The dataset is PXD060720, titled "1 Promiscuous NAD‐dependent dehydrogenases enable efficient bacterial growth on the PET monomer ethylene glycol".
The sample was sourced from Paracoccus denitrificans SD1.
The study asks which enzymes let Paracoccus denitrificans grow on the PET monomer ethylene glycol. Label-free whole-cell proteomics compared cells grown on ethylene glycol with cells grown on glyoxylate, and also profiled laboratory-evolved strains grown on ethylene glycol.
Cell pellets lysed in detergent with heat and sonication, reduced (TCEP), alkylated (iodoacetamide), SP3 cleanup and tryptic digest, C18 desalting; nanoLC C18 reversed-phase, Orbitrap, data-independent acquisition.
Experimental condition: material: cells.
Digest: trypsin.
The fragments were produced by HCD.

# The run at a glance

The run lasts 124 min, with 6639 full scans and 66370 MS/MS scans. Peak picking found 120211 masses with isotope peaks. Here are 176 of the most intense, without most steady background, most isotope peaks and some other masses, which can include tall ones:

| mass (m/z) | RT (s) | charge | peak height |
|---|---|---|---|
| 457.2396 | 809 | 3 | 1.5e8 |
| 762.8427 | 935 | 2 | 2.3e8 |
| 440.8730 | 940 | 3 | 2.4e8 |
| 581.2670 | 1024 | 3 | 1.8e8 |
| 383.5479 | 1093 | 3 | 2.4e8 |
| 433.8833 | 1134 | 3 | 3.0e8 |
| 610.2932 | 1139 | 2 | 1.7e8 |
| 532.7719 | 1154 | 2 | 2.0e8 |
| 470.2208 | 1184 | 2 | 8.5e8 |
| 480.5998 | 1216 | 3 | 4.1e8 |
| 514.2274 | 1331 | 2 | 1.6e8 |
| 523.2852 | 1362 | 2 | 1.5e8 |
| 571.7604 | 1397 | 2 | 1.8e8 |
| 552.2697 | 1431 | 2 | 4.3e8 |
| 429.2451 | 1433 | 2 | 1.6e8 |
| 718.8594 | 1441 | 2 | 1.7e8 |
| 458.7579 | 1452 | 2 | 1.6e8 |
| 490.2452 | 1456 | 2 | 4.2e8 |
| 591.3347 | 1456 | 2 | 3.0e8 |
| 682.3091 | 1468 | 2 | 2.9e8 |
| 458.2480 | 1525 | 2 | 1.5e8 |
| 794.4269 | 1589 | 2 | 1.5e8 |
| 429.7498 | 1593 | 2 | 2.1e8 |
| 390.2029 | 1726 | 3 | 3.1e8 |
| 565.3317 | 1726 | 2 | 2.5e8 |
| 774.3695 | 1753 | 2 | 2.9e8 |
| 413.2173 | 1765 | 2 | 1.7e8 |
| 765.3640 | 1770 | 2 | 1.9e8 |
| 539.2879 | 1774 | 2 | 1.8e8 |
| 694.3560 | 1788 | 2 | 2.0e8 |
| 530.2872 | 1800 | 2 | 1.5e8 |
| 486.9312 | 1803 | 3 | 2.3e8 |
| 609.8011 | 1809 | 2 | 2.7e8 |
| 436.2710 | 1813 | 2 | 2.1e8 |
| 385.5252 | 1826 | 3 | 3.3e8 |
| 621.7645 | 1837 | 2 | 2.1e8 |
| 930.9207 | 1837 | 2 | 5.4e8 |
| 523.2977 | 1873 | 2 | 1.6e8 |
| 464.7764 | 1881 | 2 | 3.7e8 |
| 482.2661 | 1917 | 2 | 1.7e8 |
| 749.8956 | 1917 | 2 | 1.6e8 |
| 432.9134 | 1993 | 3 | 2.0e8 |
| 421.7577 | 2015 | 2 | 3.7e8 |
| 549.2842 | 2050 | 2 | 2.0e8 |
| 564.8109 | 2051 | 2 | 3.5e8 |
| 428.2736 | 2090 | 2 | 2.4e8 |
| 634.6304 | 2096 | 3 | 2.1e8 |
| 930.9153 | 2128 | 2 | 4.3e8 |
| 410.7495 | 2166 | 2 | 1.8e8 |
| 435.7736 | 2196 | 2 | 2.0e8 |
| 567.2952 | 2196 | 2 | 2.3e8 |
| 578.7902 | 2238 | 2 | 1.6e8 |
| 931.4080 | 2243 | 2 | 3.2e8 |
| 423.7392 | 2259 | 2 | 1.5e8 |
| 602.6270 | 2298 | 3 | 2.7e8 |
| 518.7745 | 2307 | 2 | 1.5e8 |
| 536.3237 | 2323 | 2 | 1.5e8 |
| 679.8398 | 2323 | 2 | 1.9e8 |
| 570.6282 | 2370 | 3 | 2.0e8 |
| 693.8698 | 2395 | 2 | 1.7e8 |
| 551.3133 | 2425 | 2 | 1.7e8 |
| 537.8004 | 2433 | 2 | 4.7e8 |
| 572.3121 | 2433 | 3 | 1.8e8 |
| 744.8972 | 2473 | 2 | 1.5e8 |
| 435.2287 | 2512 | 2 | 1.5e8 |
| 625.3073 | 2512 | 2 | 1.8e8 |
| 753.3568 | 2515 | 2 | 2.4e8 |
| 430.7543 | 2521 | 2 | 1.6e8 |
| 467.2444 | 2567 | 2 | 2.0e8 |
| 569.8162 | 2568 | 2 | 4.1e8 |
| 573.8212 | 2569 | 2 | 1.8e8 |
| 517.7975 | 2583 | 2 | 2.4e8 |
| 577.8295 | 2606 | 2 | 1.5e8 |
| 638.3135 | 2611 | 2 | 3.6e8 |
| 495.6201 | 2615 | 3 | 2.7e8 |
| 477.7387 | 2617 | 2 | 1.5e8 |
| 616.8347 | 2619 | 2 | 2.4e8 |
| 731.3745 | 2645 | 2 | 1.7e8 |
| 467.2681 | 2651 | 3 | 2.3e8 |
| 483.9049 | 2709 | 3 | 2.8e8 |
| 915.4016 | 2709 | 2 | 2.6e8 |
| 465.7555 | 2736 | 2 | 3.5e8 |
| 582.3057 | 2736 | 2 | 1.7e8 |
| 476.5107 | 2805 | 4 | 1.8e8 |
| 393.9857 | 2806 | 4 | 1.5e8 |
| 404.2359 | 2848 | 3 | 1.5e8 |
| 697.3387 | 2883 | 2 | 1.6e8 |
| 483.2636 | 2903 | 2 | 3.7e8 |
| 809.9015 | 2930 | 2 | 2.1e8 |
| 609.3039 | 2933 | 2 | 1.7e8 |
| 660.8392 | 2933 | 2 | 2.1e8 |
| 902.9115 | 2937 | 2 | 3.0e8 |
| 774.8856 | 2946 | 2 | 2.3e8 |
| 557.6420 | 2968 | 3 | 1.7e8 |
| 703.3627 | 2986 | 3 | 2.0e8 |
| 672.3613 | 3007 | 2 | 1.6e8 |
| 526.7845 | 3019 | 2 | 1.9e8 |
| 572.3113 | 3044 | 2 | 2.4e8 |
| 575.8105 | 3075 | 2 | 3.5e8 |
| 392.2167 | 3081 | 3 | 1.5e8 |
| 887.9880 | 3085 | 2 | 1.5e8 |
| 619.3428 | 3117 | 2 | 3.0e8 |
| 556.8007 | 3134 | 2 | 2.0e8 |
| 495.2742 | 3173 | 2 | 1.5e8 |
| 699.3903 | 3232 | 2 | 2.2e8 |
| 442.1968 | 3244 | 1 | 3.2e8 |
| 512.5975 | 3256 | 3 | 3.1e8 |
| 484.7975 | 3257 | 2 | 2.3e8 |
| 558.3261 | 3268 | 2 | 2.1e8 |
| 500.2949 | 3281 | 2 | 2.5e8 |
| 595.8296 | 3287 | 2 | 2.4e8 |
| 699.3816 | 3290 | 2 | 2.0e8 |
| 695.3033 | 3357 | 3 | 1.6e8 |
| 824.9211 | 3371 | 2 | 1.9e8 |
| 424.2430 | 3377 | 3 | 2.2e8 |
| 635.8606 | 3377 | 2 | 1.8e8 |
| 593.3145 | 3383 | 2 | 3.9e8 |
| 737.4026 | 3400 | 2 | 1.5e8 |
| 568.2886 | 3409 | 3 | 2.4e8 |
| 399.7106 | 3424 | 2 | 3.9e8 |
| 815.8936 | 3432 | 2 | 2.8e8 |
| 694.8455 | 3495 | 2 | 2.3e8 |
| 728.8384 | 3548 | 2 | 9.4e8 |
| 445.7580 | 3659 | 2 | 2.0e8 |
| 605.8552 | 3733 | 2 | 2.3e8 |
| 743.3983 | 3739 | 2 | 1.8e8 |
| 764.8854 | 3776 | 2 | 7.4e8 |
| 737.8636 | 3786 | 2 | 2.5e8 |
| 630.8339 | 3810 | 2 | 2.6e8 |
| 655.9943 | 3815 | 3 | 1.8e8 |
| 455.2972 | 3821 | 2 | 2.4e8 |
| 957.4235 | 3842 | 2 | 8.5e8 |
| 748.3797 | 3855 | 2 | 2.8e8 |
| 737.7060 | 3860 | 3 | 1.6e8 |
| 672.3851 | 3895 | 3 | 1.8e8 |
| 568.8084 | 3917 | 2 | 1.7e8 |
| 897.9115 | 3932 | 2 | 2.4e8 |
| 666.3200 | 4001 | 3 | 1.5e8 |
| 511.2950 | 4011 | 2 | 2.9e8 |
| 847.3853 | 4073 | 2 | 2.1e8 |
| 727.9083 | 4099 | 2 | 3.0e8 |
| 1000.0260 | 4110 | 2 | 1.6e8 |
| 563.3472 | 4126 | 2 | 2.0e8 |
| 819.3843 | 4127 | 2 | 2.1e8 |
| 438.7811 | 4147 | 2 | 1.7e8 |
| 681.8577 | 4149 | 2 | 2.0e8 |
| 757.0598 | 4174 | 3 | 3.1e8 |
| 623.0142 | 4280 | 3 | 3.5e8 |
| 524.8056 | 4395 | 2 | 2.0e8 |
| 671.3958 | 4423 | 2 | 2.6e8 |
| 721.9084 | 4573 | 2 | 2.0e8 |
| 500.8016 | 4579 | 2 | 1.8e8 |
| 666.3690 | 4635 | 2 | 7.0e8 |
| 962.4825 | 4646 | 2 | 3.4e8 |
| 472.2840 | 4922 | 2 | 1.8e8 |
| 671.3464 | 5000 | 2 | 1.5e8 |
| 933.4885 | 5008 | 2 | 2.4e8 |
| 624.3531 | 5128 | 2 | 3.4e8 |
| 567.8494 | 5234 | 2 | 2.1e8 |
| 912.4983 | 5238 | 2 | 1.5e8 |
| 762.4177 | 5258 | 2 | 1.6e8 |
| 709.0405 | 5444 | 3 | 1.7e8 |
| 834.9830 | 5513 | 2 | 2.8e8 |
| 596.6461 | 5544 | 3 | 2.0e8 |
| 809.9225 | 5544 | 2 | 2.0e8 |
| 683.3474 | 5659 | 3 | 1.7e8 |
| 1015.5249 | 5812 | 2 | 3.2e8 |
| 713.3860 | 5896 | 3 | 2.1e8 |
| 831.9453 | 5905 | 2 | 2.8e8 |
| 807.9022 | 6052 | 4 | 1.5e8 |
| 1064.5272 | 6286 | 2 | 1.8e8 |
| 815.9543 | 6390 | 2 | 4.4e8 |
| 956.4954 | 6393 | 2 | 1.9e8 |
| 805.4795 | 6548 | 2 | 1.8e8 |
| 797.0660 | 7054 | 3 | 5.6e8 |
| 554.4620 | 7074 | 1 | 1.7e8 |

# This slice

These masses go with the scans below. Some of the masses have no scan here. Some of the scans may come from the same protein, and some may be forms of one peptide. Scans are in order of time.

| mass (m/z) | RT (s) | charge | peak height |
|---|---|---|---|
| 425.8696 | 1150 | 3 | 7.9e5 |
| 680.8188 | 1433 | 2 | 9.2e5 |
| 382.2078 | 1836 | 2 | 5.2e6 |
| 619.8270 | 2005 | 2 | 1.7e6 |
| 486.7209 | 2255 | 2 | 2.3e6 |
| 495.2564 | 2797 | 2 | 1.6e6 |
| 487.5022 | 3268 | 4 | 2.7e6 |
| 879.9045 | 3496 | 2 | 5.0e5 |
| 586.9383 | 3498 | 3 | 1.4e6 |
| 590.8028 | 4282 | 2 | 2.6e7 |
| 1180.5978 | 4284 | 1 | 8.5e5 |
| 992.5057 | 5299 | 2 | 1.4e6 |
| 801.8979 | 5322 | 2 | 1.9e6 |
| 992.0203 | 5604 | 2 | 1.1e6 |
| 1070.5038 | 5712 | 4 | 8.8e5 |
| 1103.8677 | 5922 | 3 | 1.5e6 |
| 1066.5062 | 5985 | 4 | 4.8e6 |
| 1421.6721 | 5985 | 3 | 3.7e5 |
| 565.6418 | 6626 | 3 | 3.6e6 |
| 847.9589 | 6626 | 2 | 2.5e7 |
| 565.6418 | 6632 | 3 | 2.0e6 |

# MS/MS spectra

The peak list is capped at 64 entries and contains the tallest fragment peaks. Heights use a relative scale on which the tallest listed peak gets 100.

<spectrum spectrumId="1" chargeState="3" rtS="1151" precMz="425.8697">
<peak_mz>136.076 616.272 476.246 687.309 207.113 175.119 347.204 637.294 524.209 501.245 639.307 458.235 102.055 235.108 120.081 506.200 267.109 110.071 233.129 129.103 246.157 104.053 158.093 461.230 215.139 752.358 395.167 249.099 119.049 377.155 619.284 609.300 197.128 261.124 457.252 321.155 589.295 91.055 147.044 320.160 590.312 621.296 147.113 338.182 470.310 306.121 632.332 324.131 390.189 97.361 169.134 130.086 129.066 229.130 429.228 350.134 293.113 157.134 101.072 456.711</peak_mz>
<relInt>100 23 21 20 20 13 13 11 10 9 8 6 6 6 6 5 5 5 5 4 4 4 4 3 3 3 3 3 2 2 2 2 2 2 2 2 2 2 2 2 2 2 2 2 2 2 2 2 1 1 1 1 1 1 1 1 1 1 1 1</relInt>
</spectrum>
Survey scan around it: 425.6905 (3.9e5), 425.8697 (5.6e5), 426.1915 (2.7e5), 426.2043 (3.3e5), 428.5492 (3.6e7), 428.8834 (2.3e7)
Interpretation: EHGAELYETAR
Match probability: 99%
Also possible: none
Source protein: DUF883 domain-containing protein (Pden_1394, A1B1V1)
Labelled peaks:
101.07 → internal-GA-CO
102.06 → a1
110.07 → Imm-H
129.07 → internal-GA
136.08 → Imm-Y
158.09 → y1-NH3
175.12 → y1
229.13 → y2-NH3
246.16 → y2
249.10 → b2-H2O
267.11 → b2
293.11 → internal-YE
306.12 → b3-H2O
320.16 → y5++
324.13 → b3
347.20 → y3
377.16 → b4-H2O
395.17 → b4
458.24 → y4-H2O
476.25 → y4
506.20 → b5-H2O
524.21 → b5
609.30 → a6
619.28 → b6-H2O
621.30 → y5-H2O
637.29 → b6
639.31 → y5

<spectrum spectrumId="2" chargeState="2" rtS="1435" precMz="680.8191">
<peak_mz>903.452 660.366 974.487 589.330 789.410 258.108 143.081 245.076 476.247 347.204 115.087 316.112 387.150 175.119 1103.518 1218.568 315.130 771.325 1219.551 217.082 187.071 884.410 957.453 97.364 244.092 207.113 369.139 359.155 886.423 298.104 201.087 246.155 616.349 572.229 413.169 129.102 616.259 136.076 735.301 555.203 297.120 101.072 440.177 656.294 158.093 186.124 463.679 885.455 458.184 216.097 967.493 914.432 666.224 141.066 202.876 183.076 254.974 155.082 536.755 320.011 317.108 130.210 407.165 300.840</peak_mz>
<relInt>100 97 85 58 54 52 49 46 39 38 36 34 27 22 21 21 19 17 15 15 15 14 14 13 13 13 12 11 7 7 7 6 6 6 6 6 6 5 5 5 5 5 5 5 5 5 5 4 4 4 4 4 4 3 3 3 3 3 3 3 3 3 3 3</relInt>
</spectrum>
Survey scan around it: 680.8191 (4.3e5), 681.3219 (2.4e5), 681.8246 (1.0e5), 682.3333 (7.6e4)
Interpretation: AADEANEALETAR
Match probability: 99%
Also possible: none
Source protein: DUF883 domain-containing protein (Pden_1394, A1B1V1)
Labelled peaks:
115.09 → a2
143.08 → b2
158.09 → y1-NH3
175.12 → y1
183.08 → internal-EA-H2O
187.07 → internal-AD
201.09 → internal-EA
216.10 → internal-NE-CO
217.08 → internal-DE-CO
244.09 → internal-NE
245.08 → internal-DE
246.16 → y2
258.11 → b3
297.12 → internal-EAN-H2O
298.10 → internal-ADE-H2O
315.13 → internal-EAN
316.11 → internal-ADE
347.20 → y3
359.16 → a4
369.14 → b4-H2O
387.15 → b4
440.18 → b5-H2O
458.18 → b5
476.25 → y4
555.20 → b6-NH3
572.23 → b6
589.33 → y5
660.37 → y6
789.41 → y7
886.42 → y8-NH3
903.45 → y8
957.45 → y9-NH3
974.49 → y9
1218.57 → y11

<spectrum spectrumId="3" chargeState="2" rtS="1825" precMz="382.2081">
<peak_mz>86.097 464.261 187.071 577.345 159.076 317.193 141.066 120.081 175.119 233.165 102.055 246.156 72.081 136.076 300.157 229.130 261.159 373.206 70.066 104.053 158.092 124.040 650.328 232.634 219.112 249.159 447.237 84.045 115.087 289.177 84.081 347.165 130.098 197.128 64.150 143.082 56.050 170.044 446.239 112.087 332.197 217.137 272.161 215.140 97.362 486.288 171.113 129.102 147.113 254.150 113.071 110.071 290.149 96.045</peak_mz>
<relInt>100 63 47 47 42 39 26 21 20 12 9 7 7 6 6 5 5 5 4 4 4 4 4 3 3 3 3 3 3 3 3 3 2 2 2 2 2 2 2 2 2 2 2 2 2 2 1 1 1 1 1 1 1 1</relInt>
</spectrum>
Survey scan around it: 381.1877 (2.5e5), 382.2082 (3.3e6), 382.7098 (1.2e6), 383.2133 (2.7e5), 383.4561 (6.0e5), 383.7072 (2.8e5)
Interpretation: GELFAAR
Match probability: 99%
Also possible: none
Source protein: Na+/solute symporter (Pden_4552, A1BAS1)
Labelled peaks:
84.05 → Imm-E-H2O
86.10 → Imm-L/I
102.06 → Imm-E
112.09 → Imm-R-NH3
115.09 → internal-AA-CO
120.08 → Imm-F
143.08 → internal-AA
158.09 → y1-NH3
159.08 → a2
175.12 → y1
187.07 → b2
219.11 → internal-FA
229.13 → y2-NH3
232.63 → y4++
233.17 → internal-LF-CO
246.16 → y2
261.16 → internal-LF
272.16 → a3
289.18 → y5++
290.15 → internal-FAA
300.16 → b3
317.19 → y3
332.20 → internal-LFA
373.21 → parent-H2O++
447.24 → y4-NH3
464.26 → y4
577.35 → y5

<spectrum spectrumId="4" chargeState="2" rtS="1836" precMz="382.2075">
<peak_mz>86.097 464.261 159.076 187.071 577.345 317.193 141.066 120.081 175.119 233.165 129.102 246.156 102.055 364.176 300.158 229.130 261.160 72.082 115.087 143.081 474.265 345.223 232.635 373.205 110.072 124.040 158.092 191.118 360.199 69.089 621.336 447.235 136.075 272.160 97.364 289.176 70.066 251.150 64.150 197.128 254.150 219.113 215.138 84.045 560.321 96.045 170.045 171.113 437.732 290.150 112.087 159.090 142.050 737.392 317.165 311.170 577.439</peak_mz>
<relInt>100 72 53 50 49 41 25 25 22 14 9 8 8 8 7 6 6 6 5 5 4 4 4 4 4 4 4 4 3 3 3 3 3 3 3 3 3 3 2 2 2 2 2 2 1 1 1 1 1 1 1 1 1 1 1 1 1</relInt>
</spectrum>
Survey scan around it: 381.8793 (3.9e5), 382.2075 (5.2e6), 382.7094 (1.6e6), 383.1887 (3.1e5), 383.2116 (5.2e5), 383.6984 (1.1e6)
Same precursor as scan 3 and at about the same time. Recurring here: that scan's b3, y1, y2, y3, y4, y4++, y5 and y5++.
Interpretation: GELFAAR
Match probability: 99%
Also possible: none
Source protein: Na+/solute symporter (Pden_4552, A1BAS1)
Labelled peaks:
84.05 → Imm-E-H2O
86.10 → Imm-L/I
102.06 → Imm-E
112.09 → Imm-R-NH3
115.09 → internal-AA-CO
120.08 → Imm-F
143.08 → internal-AA
158.09 → y1-NH3
159.08 → a2
175.12 → y1
187.07 → b2
191.12 → internal-FA-CO
219.11 → internal-FA
229.13 → y2-NH3
232.64 → y4++
233.17 → internal-LF-CO
246.16 → y2
261.16 → internal-LF
272.16 → a3
289.18 → y5++
290.15 → internal-FAA
300.16 → b3
317.19 → y3
373.21 → parent-H2O++
447.24 → y4-NH3
464.26 → y4
560.32 → y5-NH3
577.35 → y5

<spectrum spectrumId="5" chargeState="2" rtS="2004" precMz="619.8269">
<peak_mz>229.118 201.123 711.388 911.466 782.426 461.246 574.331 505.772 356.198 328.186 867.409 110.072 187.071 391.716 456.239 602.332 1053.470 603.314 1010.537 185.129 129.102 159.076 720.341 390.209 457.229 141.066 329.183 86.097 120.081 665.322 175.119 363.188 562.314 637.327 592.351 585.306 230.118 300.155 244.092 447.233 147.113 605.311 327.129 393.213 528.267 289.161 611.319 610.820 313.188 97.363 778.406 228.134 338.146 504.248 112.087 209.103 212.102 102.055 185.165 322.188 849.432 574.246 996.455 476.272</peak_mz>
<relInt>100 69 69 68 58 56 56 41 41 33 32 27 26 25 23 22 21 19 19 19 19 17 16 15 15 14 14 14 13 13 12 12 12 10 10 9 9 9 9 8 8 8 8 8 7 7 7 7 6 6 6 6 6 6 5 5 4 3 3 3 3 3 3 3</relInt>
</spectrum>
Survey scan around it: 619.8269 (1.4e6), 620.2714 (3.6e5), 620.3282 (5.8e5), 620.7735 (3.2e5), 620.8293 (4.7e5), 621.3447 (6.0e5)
Interpretation: DLVEAHLATGGR
Match probability: 99%
Also possible: none
Source protein: tRNA-dihydrouridine(20/20a) synthase (dusA, A1B1X7)
Labelled peaks:
86.10 → Imm-L/I
102.06 → Imm-E
110.07 → Imm-H
112.09 → Imm-R-NH3
141.07 → internal-TG-H2O
159.08 → internal-TG
175.12 → y1
185.13 → internal-LA
201.12 → a2
209.10 → internal-AH
229.12 → b2
289.16 → y3
300.16 → internal-VEA
322.19 → internal-AHL
328.19 → b3
338.15 → internal-EAH
356.20 → y7++
390.21 → y4
391.72 → y8++
447.23 → y9-H2O++
456.24 → y9++
457.23 → b4
461.25 → y5
505.77 → y10++
528.27 → b5
562.31 → y11++
574.33 → y6
610.82 → parent-H2O++
611.32 → parent-NH3++
637.33 → a6
665.32 → b6
711.39 → y7
778.41 → b7
782.43 → y8
911.47 → y9
1010.54 → y10

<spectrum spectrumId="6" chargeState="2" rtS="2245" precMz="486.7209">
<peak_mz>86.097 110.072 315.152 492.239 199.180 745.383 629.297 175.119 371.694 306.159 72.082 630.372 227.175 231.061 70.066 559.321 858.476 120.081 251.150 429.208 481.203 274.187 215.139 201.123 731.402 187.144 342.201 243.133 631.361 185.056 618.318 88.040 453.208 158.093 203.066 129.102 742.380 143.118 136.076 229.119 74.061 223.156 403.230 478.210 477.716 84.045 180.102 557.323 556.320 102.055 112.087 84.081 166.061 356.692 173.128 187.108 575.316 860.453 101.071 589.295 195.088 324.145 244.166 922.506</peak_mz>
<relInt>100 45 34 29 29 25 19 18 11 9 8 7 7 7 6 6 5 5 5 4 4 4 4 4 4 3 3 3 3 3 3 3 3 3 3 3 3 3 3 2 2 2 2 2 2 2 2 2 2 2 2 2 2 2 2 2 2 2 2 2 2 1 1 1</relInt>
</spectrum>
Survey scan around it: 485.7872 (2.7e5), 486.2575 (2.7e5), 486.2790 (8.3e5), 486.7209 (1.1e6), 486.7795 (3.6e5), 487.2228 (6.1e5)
Interpretation: DDLHWMR
Match probability: 99%
Also possible: none
Source protein: Na+/solute symporter (Pden_4552, A1BAS1)
Labelled peaks:
86.10 → Imm-L/I
88.04 → a1
110.07 → Imm-H
112.09 → Imm-R-NH3
158.09 → y1-NH3
175.12 → y1
201.12 → internal-DL-CO
203.07 → a2
223.16 → internal-LH-CO
229.12 → internal-DL
231.06 → b2
251.15 → internal-LH
306.16 → y2
315.15 → y4++
324.15 → internal-HW
371.69 → y5++
429.21 → y6++
453.21 → a4
477.72 → parent-H2O++
478.21 → parent-NH3++
481.20 → b4
492.24 → y3
629.30 → y4
742.38 → y5
Probable co-eluting peptide: LLDAGVEVR/2 at m/z 486.28, with b2 227.18, y2 274.19, b3 342.20, y3 403.23, y5 559.32, y7 745.38

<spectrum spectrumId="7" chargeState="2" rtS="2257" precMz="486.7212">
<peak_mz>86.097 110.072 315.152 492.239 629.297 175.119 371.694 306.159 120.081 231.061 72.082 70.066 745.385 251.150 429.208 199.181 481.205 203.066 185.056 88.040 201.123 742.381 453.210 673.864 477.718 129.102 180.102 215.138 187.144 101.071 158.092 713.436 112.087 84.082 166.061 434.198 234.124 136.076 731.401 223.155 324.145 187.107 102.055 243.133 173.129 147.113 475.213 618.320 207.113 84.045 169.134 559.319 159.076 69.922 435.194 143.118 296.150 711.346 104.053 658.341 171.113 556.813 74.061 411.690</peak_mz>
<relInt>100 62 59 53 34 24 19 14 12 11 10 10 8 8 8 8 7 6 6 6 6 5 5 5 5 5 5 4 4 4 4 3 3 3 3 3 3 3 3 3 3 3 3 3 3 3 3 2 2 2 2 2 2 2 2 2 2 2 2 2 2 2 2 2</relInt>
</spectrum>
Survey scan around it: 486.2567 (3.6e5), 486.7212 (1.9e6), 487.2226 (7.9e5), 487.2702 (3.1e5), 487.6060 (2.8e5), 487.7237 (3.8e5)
Same precursor as scan 6 and at about the same time. Shared peaks include that scan's y1, y2, y3, y4, y4++, y5, y5++ and y6++.
Interpretation: DDLHWMR
Match probability: 99%
Also possible: none
Source protein: Na+/solute symporter (Pden_4552, A1BAS1)
Labelled peaks:
86.10 → Imm-L/I
88.04 → a1
104.05 → Imm-M
110.07 → Imm-H
112.09 → Imm-R-NH3
158.09 → y1-NH3
175.12 → y1
203.07 → a2
223.16 → internal-LH-CO
231.06 → b2
251.15 → internal-LH
296.15 → internal-HW-CO
306.16 → y2
315.15 → y4++
324.15 → internal-HW
371.69 → y5++
429.21 → y6++
453.21 → a4
475.21 → y3-NH3
477.72 → parent-H2O++
481.21 → b4
492.24 → y3
629.30 → y4
742.38 → y5

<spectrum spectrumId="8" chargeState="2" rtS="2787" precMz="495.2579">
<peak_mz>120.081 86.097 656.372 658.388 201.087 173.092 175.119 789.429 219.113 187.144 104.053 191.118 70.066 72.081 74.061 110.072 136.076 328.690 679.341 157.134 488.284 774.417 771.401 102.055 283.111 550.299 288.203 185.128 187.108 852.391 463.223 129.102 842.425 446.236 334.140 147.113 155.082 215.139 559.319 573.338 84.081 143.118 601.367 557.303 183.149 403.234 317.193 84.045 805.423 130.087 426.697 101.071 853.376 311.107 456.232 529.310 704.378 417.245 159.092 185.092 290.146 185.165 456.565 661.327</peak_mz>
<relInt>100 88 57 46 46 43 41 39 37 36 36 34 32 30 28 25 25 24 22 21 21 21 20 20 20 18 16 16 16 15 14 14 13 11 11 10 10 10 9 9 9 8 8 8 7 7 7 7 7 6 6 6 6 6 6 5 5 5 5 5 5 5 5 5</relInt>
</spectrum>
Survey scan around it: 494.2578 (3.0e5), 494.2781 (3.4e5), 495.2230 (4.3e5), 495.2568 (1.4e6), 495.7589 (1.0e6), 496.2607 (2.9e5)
Interpretation: FADPLEAAR
Match probability: 95%
Also possible: none
Source protein: tRNA-dihydrouridine(20/20a) synthase (dusA, A1B1X7)
Labelled peaks:
70.07 → Imm-P
84.05 → Imm-E-H2O
86.10 → Imm-L/I
102.06 → Imm-E
120.08 → Imm-F
175.12 → y1
191.12 → a2
219.11 → b2
317.19 → y3
328.69 → y6++
334.14 → b3
446.24 → y4
559.32 → y5
656.37 → y6
771.40 → y7
Probable co-eluting peptide: AEMGLAELR/2 at m/z 495.26, with b2 201.09, y2 288.20, y3 417.25, y4 488.28, y5 601.37, y6 658.39, y7 789.43

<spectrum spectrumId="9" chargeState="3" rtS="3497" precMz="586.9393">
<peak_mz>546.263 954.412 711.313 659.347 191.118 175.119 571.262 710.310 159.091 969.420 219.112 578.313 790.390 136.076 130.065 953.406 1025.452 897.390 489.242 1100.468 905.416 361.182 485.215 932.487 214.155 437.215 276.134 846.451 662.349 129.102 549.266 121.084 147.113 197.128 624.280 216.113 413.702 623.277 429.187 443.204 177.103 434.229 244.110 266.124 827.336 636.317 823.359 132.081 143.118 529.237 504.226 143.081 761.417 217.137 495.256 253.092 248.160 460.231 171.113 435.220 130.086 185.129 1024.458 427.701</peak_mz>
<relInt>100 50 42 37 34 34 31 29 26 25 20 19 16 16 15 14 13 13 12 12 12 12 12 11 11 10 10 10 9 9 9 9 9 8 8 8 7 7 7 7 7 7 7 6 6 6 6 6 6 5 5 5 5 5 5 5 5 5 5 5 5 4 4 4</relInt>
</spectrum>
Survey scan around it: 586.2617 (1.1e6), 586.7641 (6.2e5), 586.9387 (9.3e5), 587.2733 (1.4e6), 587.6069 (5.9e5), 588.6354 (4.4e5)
Interpretation: AAYHQPWDMLGQADR
Match probability: 99%
Also possible: none
Source protein: tRNA-dihydrouridine(20/20a) synthase (dusA, A1B1X7)
Labelled peaks:
136.08 → Imm-Y
143.08 → b2
143.12 → internal-LG-CO
159.09 → Imm-W
171.11 → internal-LG
175.12 → y1
266.12 → internal-HQ
361.18 → y3
427.70 → b7++
429.19 → internal-YHQ
443.20 → b4
485.22 → b8++
489.24 → y4
529.24 → y5-NH3
546.26 → y5
571.26 → b5
659.35 → y6
790.39 → y7
905.42 → y8
969.42 → b8
1100.47 → b9

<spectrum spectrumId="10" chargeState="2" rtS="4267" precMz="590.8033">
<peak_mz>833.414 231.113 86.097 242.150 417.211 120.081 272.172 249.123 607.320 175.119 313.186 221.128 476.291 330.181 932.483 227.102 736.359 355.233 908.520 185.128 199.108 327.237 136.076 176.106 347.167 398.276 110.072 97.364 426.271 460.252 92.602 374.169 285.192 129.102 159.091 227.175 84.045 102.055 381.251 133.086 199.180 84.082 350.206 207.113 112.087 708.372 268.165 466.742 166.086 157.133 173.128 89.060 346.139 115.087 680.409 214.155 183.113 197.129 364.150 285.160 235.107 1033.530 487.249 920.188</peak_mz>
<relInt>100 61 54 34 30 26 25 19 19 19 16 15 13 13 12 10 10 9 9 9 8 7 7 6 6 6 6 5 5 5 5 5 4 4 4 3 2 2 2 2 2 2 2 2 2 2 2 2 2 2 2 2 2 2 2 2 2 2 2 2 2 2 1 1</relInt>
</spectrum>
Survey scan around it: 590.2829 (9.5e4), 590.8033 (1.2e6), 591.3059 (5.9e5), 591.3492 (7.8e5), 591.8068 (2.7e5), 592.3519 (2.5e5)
Interpretation: FTVPEFIGDR
Match probability: 99%
Also possible: none
Source protein: Na+/solute symporter (Pden_4552, A1BAS1)
Labelled peaks:
84.05 → Imm-E-H2O
86.10 → Imm-L/I
102.06 → Imm-E
112.09 → Imm-R-NH3
120.08 → Imm-F
175.12 → y1
197.13 → internal-VP
199.11 → internal-PE-CO
221.13 → a2
227.10 → internal-PE
231.11 → b2-H2O
249.12 → b2
330.18 → b3-H2O
347.17 → y3
374.17 → internal-PEF
417.21 → y7++
460.25 → y4
466.74 → y8++
607.32 → y5
736.36 → y6
833.41 → y7
932.48 → y8
1033.53 → y9

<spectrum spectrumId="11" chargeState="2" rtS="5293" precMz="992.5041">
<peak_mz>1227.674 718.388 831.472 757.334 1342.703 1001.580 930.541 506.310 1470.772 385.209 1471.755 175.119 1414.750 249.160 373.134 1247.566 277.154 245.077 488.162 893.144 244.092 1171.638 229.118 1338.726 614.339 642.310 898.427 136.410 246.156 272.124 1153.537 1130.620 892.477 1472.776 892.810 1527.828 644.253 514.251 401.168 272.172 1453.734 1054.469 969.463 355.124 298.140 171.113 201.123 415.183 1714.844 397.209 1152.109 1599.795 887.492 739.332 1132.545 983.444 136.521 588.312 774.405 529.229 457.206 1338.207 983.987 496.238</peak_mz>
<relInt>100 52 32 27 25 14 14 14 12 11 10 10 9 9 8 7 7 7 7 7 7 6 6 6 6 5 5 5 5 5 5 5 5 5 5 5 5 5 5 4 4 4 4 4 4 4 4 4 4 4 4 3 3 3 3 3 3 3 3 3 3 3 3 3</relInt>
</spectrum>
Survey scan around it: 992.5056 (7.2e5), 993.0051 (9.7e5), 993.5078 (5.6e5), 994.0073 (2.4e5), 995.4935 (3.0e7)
Interpretation: IGVDEQDPEAVLPDFIAR
Match probability: 99%
Also possible: none
Source protein: tRNA-dihydrouridine(20/20a) synthase (dusA, A1B1X7)
Labelled peaks:
171.11 → b2
175.12 → y1
244.09 → internal-QD
245.08 → internal-DE
246.16 → y2
272.12 → internal-GVD
298.14 → internal-PEA
355.12 → internal-DEQ-H2O
373.13 → internal-DEQ
385.21 → b4
397.21 → internal-PEAV
401.17 → internal-GVDE
488.16 → internal-DEQD
496.24 → b5-H2O
506.31 → y4
514.25 → b5
614.34 → y11++
642.31 → b6
718.39 → y6
739.33 → b7-H2O
757.33 → b7
831.47 → y7
930.54 → y8
983.99 → parent-NH3++
1001.58 → y9
1054.47 → b10
1130.62 → y10
1153.54 → b11
1227.67 → y11
1342.70 → y12
1453.73 → y13-NH3
1470.77 → y13
1599.80 → y14
1714.84 → y15

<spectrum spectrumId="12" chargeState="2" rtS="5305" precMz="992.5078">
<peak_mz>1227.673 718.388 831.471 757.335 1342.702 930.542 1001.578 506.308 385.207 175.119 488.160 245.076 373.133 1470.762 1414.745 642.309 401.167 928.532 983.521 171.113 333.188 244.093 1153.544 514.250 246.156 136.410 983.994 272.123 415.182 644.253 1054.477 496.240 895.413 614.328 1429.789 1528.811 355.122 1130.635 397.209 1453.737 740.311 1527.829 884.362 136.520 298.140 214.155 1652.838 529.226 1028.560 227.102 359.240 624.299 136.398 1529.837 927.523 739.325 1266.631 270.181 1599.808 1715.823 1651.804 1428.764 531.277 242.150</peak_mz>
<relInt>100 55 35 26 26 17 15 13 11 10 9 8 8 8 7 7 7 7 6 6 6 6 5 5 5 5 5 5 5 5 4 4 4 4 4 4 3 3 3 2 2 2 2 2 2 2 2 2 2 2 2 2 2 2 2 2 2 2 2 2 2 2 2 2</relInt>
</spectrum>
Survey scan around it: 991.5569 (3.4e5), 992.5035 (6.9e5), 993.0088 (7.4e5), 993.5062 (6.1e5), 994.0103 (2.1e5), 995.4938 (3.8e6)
Same precursor as scan 11 and at about the same time. The peaks in common include scan 11's y6, y7, y8, y9, y11, y12, y13 and y14.
Interpretation: IGVDEQDPEAVLPDFIAR
Match probability: 99%
Also possible: none
Source protein: tRNA-dihydrouridine(20/20a) synthase (dusA, A1B1X7)
Labelled peaks:
171.11 → b2
175.12 → y1
227.10 → internal-PE
244.09 → internal-QD
245.08 → internal-DE
246.16 → y2
270.18 → b3
272.12 → internal-GVD
298.14 → internal-PEA
359.24 → y3
373.13 → internal-DEQ
385.21 → b4
397.21 → internal-PEAV
401.17 → internal-GVDE
488.16 → internal-DEQD
496.24 → b5-H2O
506.31 → y4
514.25 → b5
624.30 → b6-H2O
642.31 → b6
718.39 → y6
739.33 → b7-H2O
740.31 → b7-NH3
757.34 → b7
831.47 → y7
930.54 → y8
983.99 → parent-NH3++
1001.58 → y9
1054.48 → b10
1153.54 → b11
1227.67 → y11
1266.63 → b12
1342.70 → y12
1453.74 → y13-NH3
1470.76 → y13
1599.81 → y14

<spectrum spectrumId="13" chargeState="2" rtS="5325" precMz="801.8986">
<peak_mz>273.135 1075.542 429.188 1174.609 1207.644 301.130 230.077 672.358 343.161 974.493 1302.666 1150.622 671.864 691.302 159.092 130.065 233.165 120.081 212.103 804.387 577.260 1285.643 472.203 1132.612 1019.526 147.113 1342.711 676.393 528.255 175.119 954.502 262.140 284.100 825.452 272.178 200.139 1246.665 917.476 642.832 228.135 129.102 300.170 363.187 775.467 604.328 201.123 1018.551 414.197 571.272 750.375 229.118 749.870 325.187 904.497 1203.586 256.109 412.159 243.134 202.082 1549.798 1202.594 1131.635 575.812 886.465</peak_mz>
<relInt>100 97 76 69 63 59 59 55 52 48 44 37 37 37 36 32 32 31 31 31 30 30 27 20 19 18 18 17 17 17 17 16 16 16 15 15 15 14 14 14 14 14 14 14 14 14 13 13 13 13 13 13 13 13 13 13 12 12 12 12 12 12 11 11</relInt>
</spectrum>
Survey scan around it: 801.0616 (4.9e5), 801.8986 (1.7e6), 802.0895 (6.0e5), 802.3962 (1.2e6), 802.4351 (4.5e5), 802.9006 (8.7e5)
Interpretation: NWQVTGLLNWEDK
Match probability: 99%
Also possible: none
Source protein: Na+/solute symporter (Pden_4552, A1BAS1)
Labelled peaks:
129.10 → y1-H2O
147.11 → y1
159.09 → Imm-W
200.14 → internal-QV-CO
201.12 → internal-VT
228.14 → internal-QV
262.14 → y2
273.14 → a2
284.10 → b2-NH3
301.13 → b2
412.16 → b3-NH3
429.19 → b3
528.26 → b4
577.26 → y4
642.83 → y11-H2O++
691.30 → y5
804.39 → y6
917.48 → y7
974.49 → y8
1075.54 → y9
1174.61 → y10
1285.64 → y11-NH3
1302.67 → y11

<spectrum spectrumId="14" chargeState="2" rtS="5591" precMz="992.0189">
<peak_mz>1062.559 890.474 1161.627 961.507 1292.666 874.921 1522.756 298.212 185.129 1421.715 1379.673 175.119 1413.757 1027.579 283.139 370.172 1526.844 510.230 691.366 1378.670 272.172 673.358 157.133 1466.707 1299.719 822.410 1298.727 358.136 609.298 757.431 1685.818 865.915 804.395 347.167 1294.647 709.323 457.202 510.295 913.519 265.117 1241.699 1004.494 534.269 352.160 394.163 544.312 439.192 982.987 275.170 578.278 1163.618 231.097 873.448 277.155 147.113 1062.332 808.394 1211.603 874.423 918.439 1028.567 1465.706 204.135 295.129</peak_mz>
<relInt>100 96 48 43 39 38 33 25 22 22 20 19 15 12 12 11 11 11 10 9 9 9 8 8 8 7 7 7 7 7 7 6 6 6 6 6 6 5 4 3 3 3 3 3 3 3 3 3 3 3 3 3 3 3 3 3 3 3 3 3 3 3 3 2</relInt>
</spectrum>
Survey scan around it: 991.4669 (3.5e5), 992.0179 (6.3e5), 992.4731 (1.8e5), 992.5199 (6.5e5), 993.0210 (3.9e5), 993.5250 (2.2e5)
Interpretation: ALLYTEMVTAPALVYGDR
Match probability: 99%
Also possible: none
Source protein: tRNA-dihydrouridine(20/20a) synthase (dusA, A1B1X7)
Labelled peaks:
157.13 → a2
175.12 → y1
185.13 → b2
231.10 → internal-TE
265.12 → internal-YT
277.16 → internal-LY
298.21 → b3
347.17 → y3
394.16 → internal-YTE
510.23 → y4
544.31 → b5-H2O
609.30 → y5
673.36 → b6-H2O
691.37 → b6
804.40 → b7-H2O
822.41 → b7
873.45 → y8-NH3
890.47 → y8
961.51 → y9
1062.56 → y10
1161.63 → y11
1292.67 → y12
1421.72 → y13
1522.76 → y14
1685.82 → y15
Probable co-eluting peptide: GGDGAVIDGTINGVAMGLIPR/2 at m/z 992.02, with y2 272.17, b5 358.14, b6 457.20, y10 1027.58, y12 1241.70, y13 1298.73, y14 1413.76, y15 1526.84

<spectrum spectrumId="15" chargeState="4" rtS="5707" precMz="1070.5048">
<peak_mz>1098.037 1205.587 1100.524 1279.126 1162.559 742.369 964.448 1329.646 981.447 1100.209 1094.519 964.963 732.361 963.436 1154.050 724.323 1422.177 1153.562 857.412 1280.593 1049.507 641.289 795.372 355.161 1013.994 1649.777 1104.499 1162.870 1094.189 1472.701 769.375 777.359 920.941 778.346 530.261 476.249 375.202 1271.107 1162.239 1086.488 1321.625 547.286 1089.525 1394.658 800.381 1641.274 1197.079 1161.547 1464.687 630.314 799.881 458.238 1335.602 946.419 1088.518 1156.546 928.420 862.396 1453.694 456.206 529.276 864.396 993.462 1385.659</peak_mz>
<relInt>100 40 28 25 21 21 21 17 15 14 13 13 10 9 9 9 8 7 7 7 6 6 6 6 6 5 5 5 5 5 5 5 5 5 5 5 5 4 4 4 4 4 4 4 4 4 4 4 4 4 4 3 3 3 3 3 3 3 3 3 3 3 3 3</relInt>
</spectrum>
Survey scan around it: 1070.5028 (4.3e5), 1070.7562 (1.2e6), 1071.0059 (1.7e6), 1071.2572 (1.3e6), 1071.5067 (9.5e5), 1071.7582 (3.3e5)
Interpretation: FNLTATM(ox)WPGAETGQTFSQPAVSLEDIQNRDDLHWMR
Match probability: 99%
Also possible: none
Source protein: Na+/solute symporter (Pden_4552, A1BAS1)
Labelled peaks:
355.16 → internal-PGAE
375.20 → b3
456.21 → internal-PGAET
458.24 → b4-H2O
476.25 → b4
529.28 → b5-H2O
530.26 → b5-NH3
547.29 → b5
630.31 → b6-H2O
732.36 → y18+++
742.37 → y5
777.36 → b7-H2O
778.35 → b7-NH3
795.37 → b7
799.88 → y12++
800.38 → y12++ 13C
857.41 → y6
864.40 → y13++
920.94 → y14++
963.44 → b8-H2O
964.45 → y15++
981.45 → b8
1013.99 → y16++
1049.51 → y17++
1089.53 → y18-NH3++
1098.04 → y18++
1153.56 → y19-NH3++
1197.08 → y20-NH3++
1205.59 → y20++
1279.13 → y21++
1329.65 → y22++
1335.60 → b12
1422.18 → y24++
1472.70 → y25++
1641.27 → y29-NH3++
1649.78 → y29++

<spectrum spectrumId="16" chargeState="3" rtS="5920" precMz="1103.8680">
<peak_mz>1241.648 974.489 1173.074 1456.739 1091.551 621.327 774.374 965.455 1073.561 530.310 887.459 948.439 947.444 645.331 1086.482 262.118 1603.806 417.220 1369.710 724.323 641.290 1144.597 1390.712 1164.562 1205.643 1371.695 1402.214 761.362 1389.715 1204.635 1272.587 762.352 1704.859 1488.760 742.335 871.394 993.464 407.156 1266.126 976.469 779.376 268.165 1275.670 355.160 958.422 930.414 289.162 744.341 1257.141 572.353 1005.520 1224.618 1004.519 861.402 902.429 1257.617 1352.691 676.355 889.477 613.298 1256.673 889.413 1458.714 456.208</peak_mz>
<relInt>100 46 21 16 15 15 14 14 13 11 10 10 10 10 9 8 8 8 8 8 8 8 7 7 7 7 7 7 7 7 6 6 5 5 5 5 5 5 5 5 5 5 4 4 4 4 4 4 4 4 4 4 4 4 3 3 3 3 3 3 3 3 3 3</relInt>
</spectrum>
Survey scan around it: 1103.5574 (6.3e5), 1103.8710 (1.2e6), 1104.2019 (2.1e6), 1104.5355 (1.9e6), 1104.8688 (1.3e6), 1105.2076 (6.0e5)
Interpretation: FNLTATMWPGAETGQTFSQPAVSLEDIQNR
Match probability: 99%
Also possible: none
Source protein: Na+/solute symporter (Pden_4552, A1BAS1)
Labelled peaks:
262.12 → b2
268.17 → internal-PAV
289.16 → y2
355.16 → internal-PGAE
417.22 → y3
456.21 → internal-PGAET
530.31 → y4
621.33 → y11++
645.33 → y5
676.36 → y12-H2O++
761.36 → b7-H2O
762.35 → b7-NH3
774.37 → y6
779.38 → b7
887.46 → y7
947.44 → b8-H2O
965.46 → b8
974.49 → y8
1073.56 → y9
1144.60 → y10
1164.56 → y22-NH3++
1173.07 → y22++
1224.62 → y11-NH3
1241.65 → y11
1352.69 → y12-NH3
1369.71 → y12
1456.74 → y13
1603.81 → y14
1704.86 → y15

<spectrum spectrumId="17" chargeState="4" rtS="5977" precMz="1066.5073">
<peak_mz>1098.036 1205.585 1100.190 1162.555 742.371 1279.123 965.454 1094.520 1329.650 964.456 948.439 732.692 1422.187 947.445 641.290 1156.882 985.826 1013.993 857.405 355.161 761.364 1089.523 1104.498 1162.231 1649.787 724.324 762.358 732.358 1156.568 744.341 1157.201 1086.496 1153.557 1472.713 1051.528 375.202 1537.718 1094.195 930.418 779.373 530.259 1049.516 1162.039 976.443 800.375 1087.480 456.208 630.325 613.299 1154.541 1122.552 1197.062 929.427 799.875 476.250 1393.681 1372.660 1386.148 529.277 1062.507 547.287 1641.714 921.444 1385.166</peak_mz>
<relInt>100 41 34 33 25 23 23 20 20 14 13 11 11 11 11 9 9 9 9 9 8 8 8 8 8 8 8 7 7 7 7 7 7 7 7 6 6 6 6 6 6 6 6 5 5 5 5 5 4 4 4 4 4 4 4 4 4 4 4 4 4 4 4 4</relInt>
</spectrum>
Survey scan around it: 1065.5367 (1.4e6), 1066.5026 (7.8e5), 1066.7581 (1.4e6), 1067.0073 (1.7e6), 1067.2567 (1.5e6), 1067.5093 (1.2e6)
Compared with scan 15, the neutral mass is about 15.99 Da lighter. Recurring here: that scan's y18++, y18+++, y20++, y21++, y22++, y24++, y25++ and y29++. Shifted by that mass: scan 15's b7 to 779.37, b8 to 965.45.
Interpretation: FNLTATMWPGAETGQTFSQPAVSLEDIQNRDDLHWMR
Match probability: 99%
Also possible: none
Source protein: Na+/solute symporter (Pden_4552, A1BAS1)
Labelled peaks:
355.16 → internal-PGAE
375.20 → b3
456.21 → internal-PGAET
476.25 → b4
529.28 → b5-H2O
530.26 → b5-NH3
547.29 → b5
630.33 → b6-H2O
732.36 → y18+++
732.69 → y18+++ 13C
742.37 → y5
761.36 → b7-H2O
762.36 → b7-NH3
779.37 → b7
799.88 → y12++
800.38 → y12++ 13C
857.41 → y6
947.45 → b8-H2O
948.44 → y24+++
964.46 → y15++
965.45 → b8
1013.99 → y16++
1049.52 → y17++
1062.51 → b9
1089.52 → y18-NH3++
1098.04 → y18++
1100.19 → y29+++
1153.56 → y19-NH3++
1162.23 → y30+++
1197.06 → y20-NH3++
1205.59 → y20++
1279.12 → y21++
1329.65 → y22++
1372.66 → y36+++
1385.17 → y23-NH3++
1393.68 → y23++
1422.19 → y24++
1472.71 → y25++
1649.79 → y29++

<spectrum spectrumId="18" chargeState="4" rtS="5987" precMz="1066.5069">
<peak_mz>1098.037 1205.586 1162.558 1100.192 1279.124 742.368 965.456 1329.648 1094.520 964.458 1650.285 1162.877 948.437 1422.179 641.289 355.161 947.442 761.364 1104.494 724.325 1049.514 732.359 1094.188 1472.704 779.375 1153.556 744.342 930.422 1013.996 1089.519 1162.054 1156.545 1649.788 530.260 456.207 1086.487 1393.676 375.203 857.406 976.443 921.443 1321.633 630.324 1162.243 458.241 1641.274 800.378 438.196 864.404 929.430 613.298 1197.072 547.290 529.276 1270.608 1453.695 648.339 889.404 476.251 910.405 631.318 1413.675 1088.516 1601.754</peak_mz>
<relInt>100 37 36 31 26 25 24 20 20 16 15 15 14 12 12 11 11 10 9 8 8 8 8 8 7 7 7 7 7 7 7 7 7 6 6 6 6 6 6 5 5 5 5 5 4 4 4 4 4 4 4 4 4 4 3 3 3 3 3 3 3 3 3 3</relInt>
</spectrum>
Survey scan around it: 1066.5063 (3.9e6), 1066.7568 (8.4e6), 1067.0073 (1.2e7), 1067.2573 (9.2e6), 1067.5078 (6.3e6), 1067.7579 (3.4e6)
The same precursor as scan 17 and at about the same time. Shared peaks include that scan's y21++, y22++, y23++, y24++, y24+++, y25++, y29++ and y29+++.
Interpretation: FNLTATMWPGAETGQTFSQPAVSLEDIQNRDDLHWMR
Match probability: 99%
Also possible: none
Source protein: Na+/solute symporter (Pden_4552, A1BAS1)
Labelled peaks:
355.16 → internal-PGAE
375.20 → b3
456.21 → internal-PGAET
458.24 → b4-H2O
476.25 → b4
529.28 → b5-H2O
530.26 → b5-NH3
547.29 → b5
630.32 → b6-H2O
631.32 → b6-NH3
648.34 → b6
732.36 → y18+++
742.37 → y5
761.36 → b7-H2O
779.38 → b7
857.41 → y6
864.40 → y13++
929.43 → y23+++
947.44 → b8-H2O
948.44 → y24+++
964.46 → y15++
965.46 → b8
1014.00 → y16++
1049.51 → y17++
1089.52 → y18-NH3++
1098.04 → y18++
1100.19 → y29+++
1153.56 → y19-NH3++
1162.05 → y19++
1197.07 → y20-NH3++
1205.59 → y20++
1270.61 → y21-NH3++
1279.12 → y21++
1329.65 → y22++
1393.68 → y23++
1413.68 → y24-NH3++
1422.18 → y24++
1472.70 → y25++
1641.27 → y29-NH3++
1649.79 → y29++
1650.29 → y29++ 13C

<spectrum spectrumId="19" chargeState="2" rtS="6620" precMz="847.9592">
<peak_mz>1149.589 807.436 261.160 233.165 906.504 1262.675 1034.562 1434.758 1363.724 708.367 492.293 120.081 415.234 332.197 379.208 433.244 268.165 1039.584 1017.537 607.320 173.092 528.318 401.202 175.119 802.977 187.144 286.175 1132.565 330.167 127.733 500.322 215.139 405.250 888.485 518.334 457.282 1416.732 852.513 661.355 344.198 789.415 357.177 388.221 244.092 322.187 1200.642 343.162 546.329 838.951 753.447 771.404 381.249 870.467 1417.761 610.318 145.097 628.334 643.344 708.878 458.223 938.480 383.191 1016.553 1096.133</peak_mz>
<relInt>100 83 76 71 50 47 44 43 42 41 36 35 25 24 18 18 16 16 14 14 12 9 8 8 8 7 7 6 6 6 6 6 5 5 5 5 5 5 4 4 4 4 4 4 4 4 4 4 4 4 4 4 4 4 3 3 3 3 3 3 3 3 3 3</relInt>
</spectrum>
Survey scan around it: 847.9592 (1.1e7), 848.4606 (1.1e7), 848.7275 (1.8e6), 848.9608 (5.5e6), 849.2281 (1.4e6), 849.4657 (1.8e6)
Interpretation: FLATLDQVVTDLGFR
Match probability: 99%
Also possible: none
Source protein: Na+/solute symporter (Pden_4552, A1BAS1)
Labelled peaks:
120.08 → Imm-F
145.10 → internal-AT-CO
173.09 → internal-AT
175.12 → y1
187.14 → internal-TL-CO
215.14 → internal-TL
233.17 → a2
244.09 → internal-DQ
261.16 → b2
268.17 → internal-LAT-H2O
286.18 → internal-LAT
322.19 → y2
330.17 → internal-TLD
332.20 → b3
343.16 → internal-DQV
357.18 → internal-LDQ
379.21 → y3
401.20 → internal-ATLD
405.25 → a4
415.23 → b4-H2O
433.24 → b4
458.22 → internal-TLDQ
492.29 → y4
518.33 → a5
528.32 → b5-H2O
546.33 → b5
607.32 → y5
643.34 → b6-H2O
661.36 → b6
708.37 → y6
708.88 → y13-H2O++
771.40 → b7-H2O
789.42 → b7
807.44 → y7
838.95 → parent-H2O++
870.47 → b8-H2O
888.49 → b8
906.50 → y8
1016.55 → y9-H2O
1017.54 → y9-NH3
1034.56 → y9
1132.57 → y10-NH3
1149.59 → y10
1262.68 → y11
1363.72 → y12
1434.76 → y13

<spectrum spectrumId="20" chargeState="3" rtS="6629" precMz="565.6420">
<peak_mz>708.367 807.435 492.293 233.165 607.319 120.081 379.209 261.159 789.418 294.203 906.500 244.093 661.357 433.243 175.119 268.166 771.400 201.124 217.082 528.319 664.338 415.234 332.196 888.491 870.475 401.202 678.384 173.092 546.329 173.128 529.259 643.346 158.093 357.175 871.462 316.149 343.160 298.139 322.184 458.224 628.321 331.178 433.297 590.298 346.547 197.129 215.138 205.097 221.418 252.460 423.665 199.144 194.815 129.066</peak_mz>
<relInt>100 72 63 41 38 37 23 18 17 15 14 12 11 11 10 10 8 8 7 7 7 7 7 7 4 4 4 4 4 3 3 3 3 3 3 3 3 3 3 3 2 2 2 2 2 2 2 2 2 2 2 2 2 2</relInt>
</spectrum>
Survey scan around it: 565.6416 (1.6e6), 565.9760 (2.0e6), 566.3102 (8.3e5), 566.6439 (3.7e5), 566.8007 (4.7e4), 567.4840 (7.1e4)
Same neutral mass as scan 19, in a different charge state and at about the same time. The peaks in common include scan 19's y1, y2, y3, y4, y5, y6, y7 and y8.
Interpretation: FLATLDQVVTDLGFR
Match probability: 99%
Also possible: none
Source protein: Na+/solute symporter (Pden_4552, A1BAS1)
Labelled peaks:
120.08 → Imm-F
158.09 → y1-NH3
173.09 → internal-AT
173.13 → internal-VT-CO
175.12 → y1
197.13 → internal-TL-H2O
199.14 → internal-VV
201.12 → internal-VT
205.10 → internal-GF
215.14 → internal-TL
217.08 → internal-TD
233.17 → a2
244.09 → internal-DQ
261.16 → b2
298.14 → internal-VTD-H2O
316.15 → internal-VTD
322.18 → y2
332.20 → b3
343.16 → internal-DQV
357.18 → internal-LDQ
379.21 → y3
401.20 → internal-ATLD
415.23 → b4-H2O
433.24 → b4
458.22 → internal-TLDQ
492.29 → y4
528.32 → b5-H2O
546.33 → b5
590.30 → y5-NH3
607.32 → y5
643.35 → b6-H2O
661.36 → b6
708.37 → y6
771.40 → b7-H2O
789.42 → b7
807.44 → y7
870.48 → b8-H2O
871.46 → b8-NH3
888.49 → b8
906.50 → y8

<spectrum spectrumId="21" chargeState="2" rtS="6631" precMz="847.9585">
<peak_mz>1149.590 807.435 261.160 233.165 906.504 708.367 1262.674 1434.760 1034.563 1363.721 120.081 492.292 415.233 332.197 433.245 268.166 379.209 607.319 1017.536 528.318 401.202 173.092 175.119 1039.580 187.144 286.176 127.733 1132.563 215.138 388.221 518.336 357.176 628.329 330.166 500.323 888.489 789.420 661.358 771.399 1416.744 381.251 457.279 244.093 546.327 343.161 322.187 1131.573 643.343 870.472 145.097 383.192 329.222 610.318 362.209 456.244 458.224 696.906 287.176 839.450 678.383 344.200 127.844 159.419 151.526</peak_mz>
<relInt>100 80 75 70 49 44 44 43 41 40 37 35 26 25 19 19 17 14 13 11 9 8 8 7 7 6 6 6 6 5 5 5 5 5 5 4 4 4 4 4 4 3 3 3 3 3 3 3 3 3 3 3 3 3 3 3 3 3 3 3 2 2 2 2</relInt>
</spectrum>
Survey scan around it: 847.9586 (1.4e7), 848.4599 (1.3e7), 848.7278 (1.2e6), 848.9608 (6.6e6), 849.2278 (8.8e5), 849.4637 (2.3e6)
Same precursor as scan 19 and at about the same time. The peaks in common include that scan's y6, y7, y8, y9, y10, y11, y12 and y13.
Interpretation: FLATLDQVVTDLGFR
Match probability: 99%
Also possible: none
Source protein: Na+/solute symporter (Pden_4552, A1BAS1)
Labelled peaks:
120.08 → Imm-F
145.10 → internal-AT-CO
173.09 → internal-AT
175.12 → y1
187.14 → internal-TL-CO
215.14 → internal-TL
233.17 → a2
244.09 → internal-DQ
261.16 → b2
268.17 → internal-LAT-H2O
286.18 → internal-LAT
322.19 → y2
330.17 → internal-TLD
332.20 → b3
343.16 → internal-DQV
357.18 → internal-LDQ
379.21 → y3
401.20 → internal-ATLD
415.23 → b4-H2O
433.25 → b4
456.24 → internal-LDQV
458.22 → internal-TLDQ
492.29 → y4
518.34 → a5
528.32 → b5-H2O
546.33 → b5
607.32 → y5
643.34 → b6-H2O
661.36 → b6
708.37 → y6
771.40 → b7-H2O
789.42 → b7
807.44 → y7
839.45 → parent-NH3++
870.47 → b8-H2O
888.49 → b8
906.50 → y8
1017.54 → y9-NH3
1034.56 → y9
1131.57 → y10-H2O
1132.56 → y10-NH3
1149.59 → y10
1262.67 → y11
1363.72 → y12
1416.74 → y13-H2O
1434.76 → y13

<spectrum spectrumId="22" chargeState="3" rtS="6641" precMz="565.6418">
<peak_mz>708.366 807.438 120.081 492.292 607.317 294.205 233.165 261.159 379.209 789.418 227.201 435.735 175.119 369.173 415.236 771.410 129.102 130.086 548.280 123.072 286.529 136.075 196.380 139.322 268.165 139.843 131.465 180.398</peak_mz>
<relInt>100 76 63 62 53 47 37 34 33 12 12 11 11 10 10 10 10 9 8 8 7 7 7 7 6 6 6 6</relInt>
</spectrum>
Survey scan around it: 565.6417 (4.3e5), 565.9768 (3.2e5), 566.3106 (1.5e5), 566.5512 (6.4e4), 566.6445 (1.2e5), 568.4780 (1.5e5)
Same neutral mass as scan 19, in a different charge state and at about the same time. Recurring here: that scan's b2, b7, y1, y3, y4, y5, y6 and y7.
Interpretation: FLATLDQVVTDLGFR
Match probability: 99%
Also possible: none
Source protein: Na+/solute symporter (Pden_4552, A1BAS1)
Labelled peaks:
120.08 → Imm-F
175.12 → y1
233.17 → a2
261.16 → b2
379.21 → y3
415.24 → b4-H2O
492.29 → y4
607.32 → y5
708.37 → y6
771.41 → b7-H2O
789.42 → b7
807.44 → y7

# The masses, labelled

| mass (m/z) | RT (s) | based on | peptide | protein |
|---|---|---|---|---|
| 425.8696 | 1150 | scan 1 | EHGAELYETAR | DUF883 domain-containing protein (A1B1V1) |
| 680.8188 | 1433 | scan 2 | AADEANEALETAR | DUF883 domain-containing protein (A1B1V1) |
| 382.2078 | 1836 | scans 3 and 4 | GELFAAR | Na+/solute symporter (A1BAS1) |
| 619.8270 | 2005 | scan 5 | DLVEAHLATGGR | dusA |
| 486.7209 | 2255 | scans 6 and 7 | DDLHWMR | Na+/solute symporter (A1BAS1) |
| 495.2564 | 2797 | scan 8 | FADPLEAAR | dusA |
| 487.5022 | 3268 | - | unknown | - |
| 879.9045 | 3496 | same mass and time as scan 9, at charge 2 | AAYHQPWDMLGQADR | dusA |
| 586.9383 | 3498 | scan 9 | AAYHQPWDMLGQADR | dusA |
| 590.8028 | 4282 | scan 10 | FTVPEFIGDR | Na+/solute symporter (A1BAS1) |
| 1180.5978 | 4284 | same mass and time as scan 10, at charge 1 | FTVPEFIGDR | Na+/solute symporter (A1BAS1) |
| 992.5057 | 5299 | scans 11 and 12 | IGVDEQDPEAVLPDFIAR | dusA |
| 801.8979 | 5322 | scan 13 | NWQVTGLLNWEDK | Na+/solute symporter (A1BAS1) |
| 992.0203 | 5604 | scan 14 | ALLYTEMVTAPALVYGDR | dusA |
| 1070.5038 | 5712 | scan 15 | FNLTATM(ox)WPGAETGQTFSQPAVSLEDIQNRDDLHWMR | Na+/solute symporter (A1BAS1) |
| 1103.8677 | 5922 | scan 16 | FNLTATMWPGAETGQTFSQPAVSLEDIQNR | Na+/solute symporter (A1BAS1) |
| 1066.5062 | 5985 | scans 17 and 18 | FNLTATMWPGAETGQTFSQPAVSLEDIQNRDDLHWMR | Na+/solute symporter (A1BAS1) |
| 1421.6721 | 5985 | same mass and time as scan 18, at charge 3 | FNLTATMWPGAETGQTFSQPAVSLEDIQNRDDLHWMR | Na+/solute symporter (A1BAS1) |
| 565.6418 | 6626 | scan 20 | FLATLDQVVTDLGFR | Na+/solute symporter (A1BAS1) |
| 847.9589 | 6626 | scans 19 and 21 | FLATLDQVVTDLGFR | Na+/solute symporter (A1BAS1) |
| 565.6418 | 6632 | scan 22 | FLATLDQVVTDLGFR | Na+/solute symporter (A1BAS1) |

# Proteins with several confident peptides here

- Scans 1 and 2: 2 peptides of DUF883 domain-containing protein (Pden_1394, A1B1V1). These scans cover residues 29-52 of its 142 residues.
- Scans 3, 4, 6, 7, 10, 13, 15, 16, 17, 18, 19, 20, 21 and 22: 7 peptides of Na+/solute symporter (Pden_4552, A1BAS1). These scans cover residues 101-110, 221-235, 304-353 and 452-458 of its 603 residues.
- Scans 5, 8, 9, 11, 12 and 14: 5 peptides of tRNA-dihydrouridine(20/20a) synthase (dusA, A1B1X7). These scans cover residues 33-50, 138-155, 231-245, 253-261 and 265-276 of its 329 residues.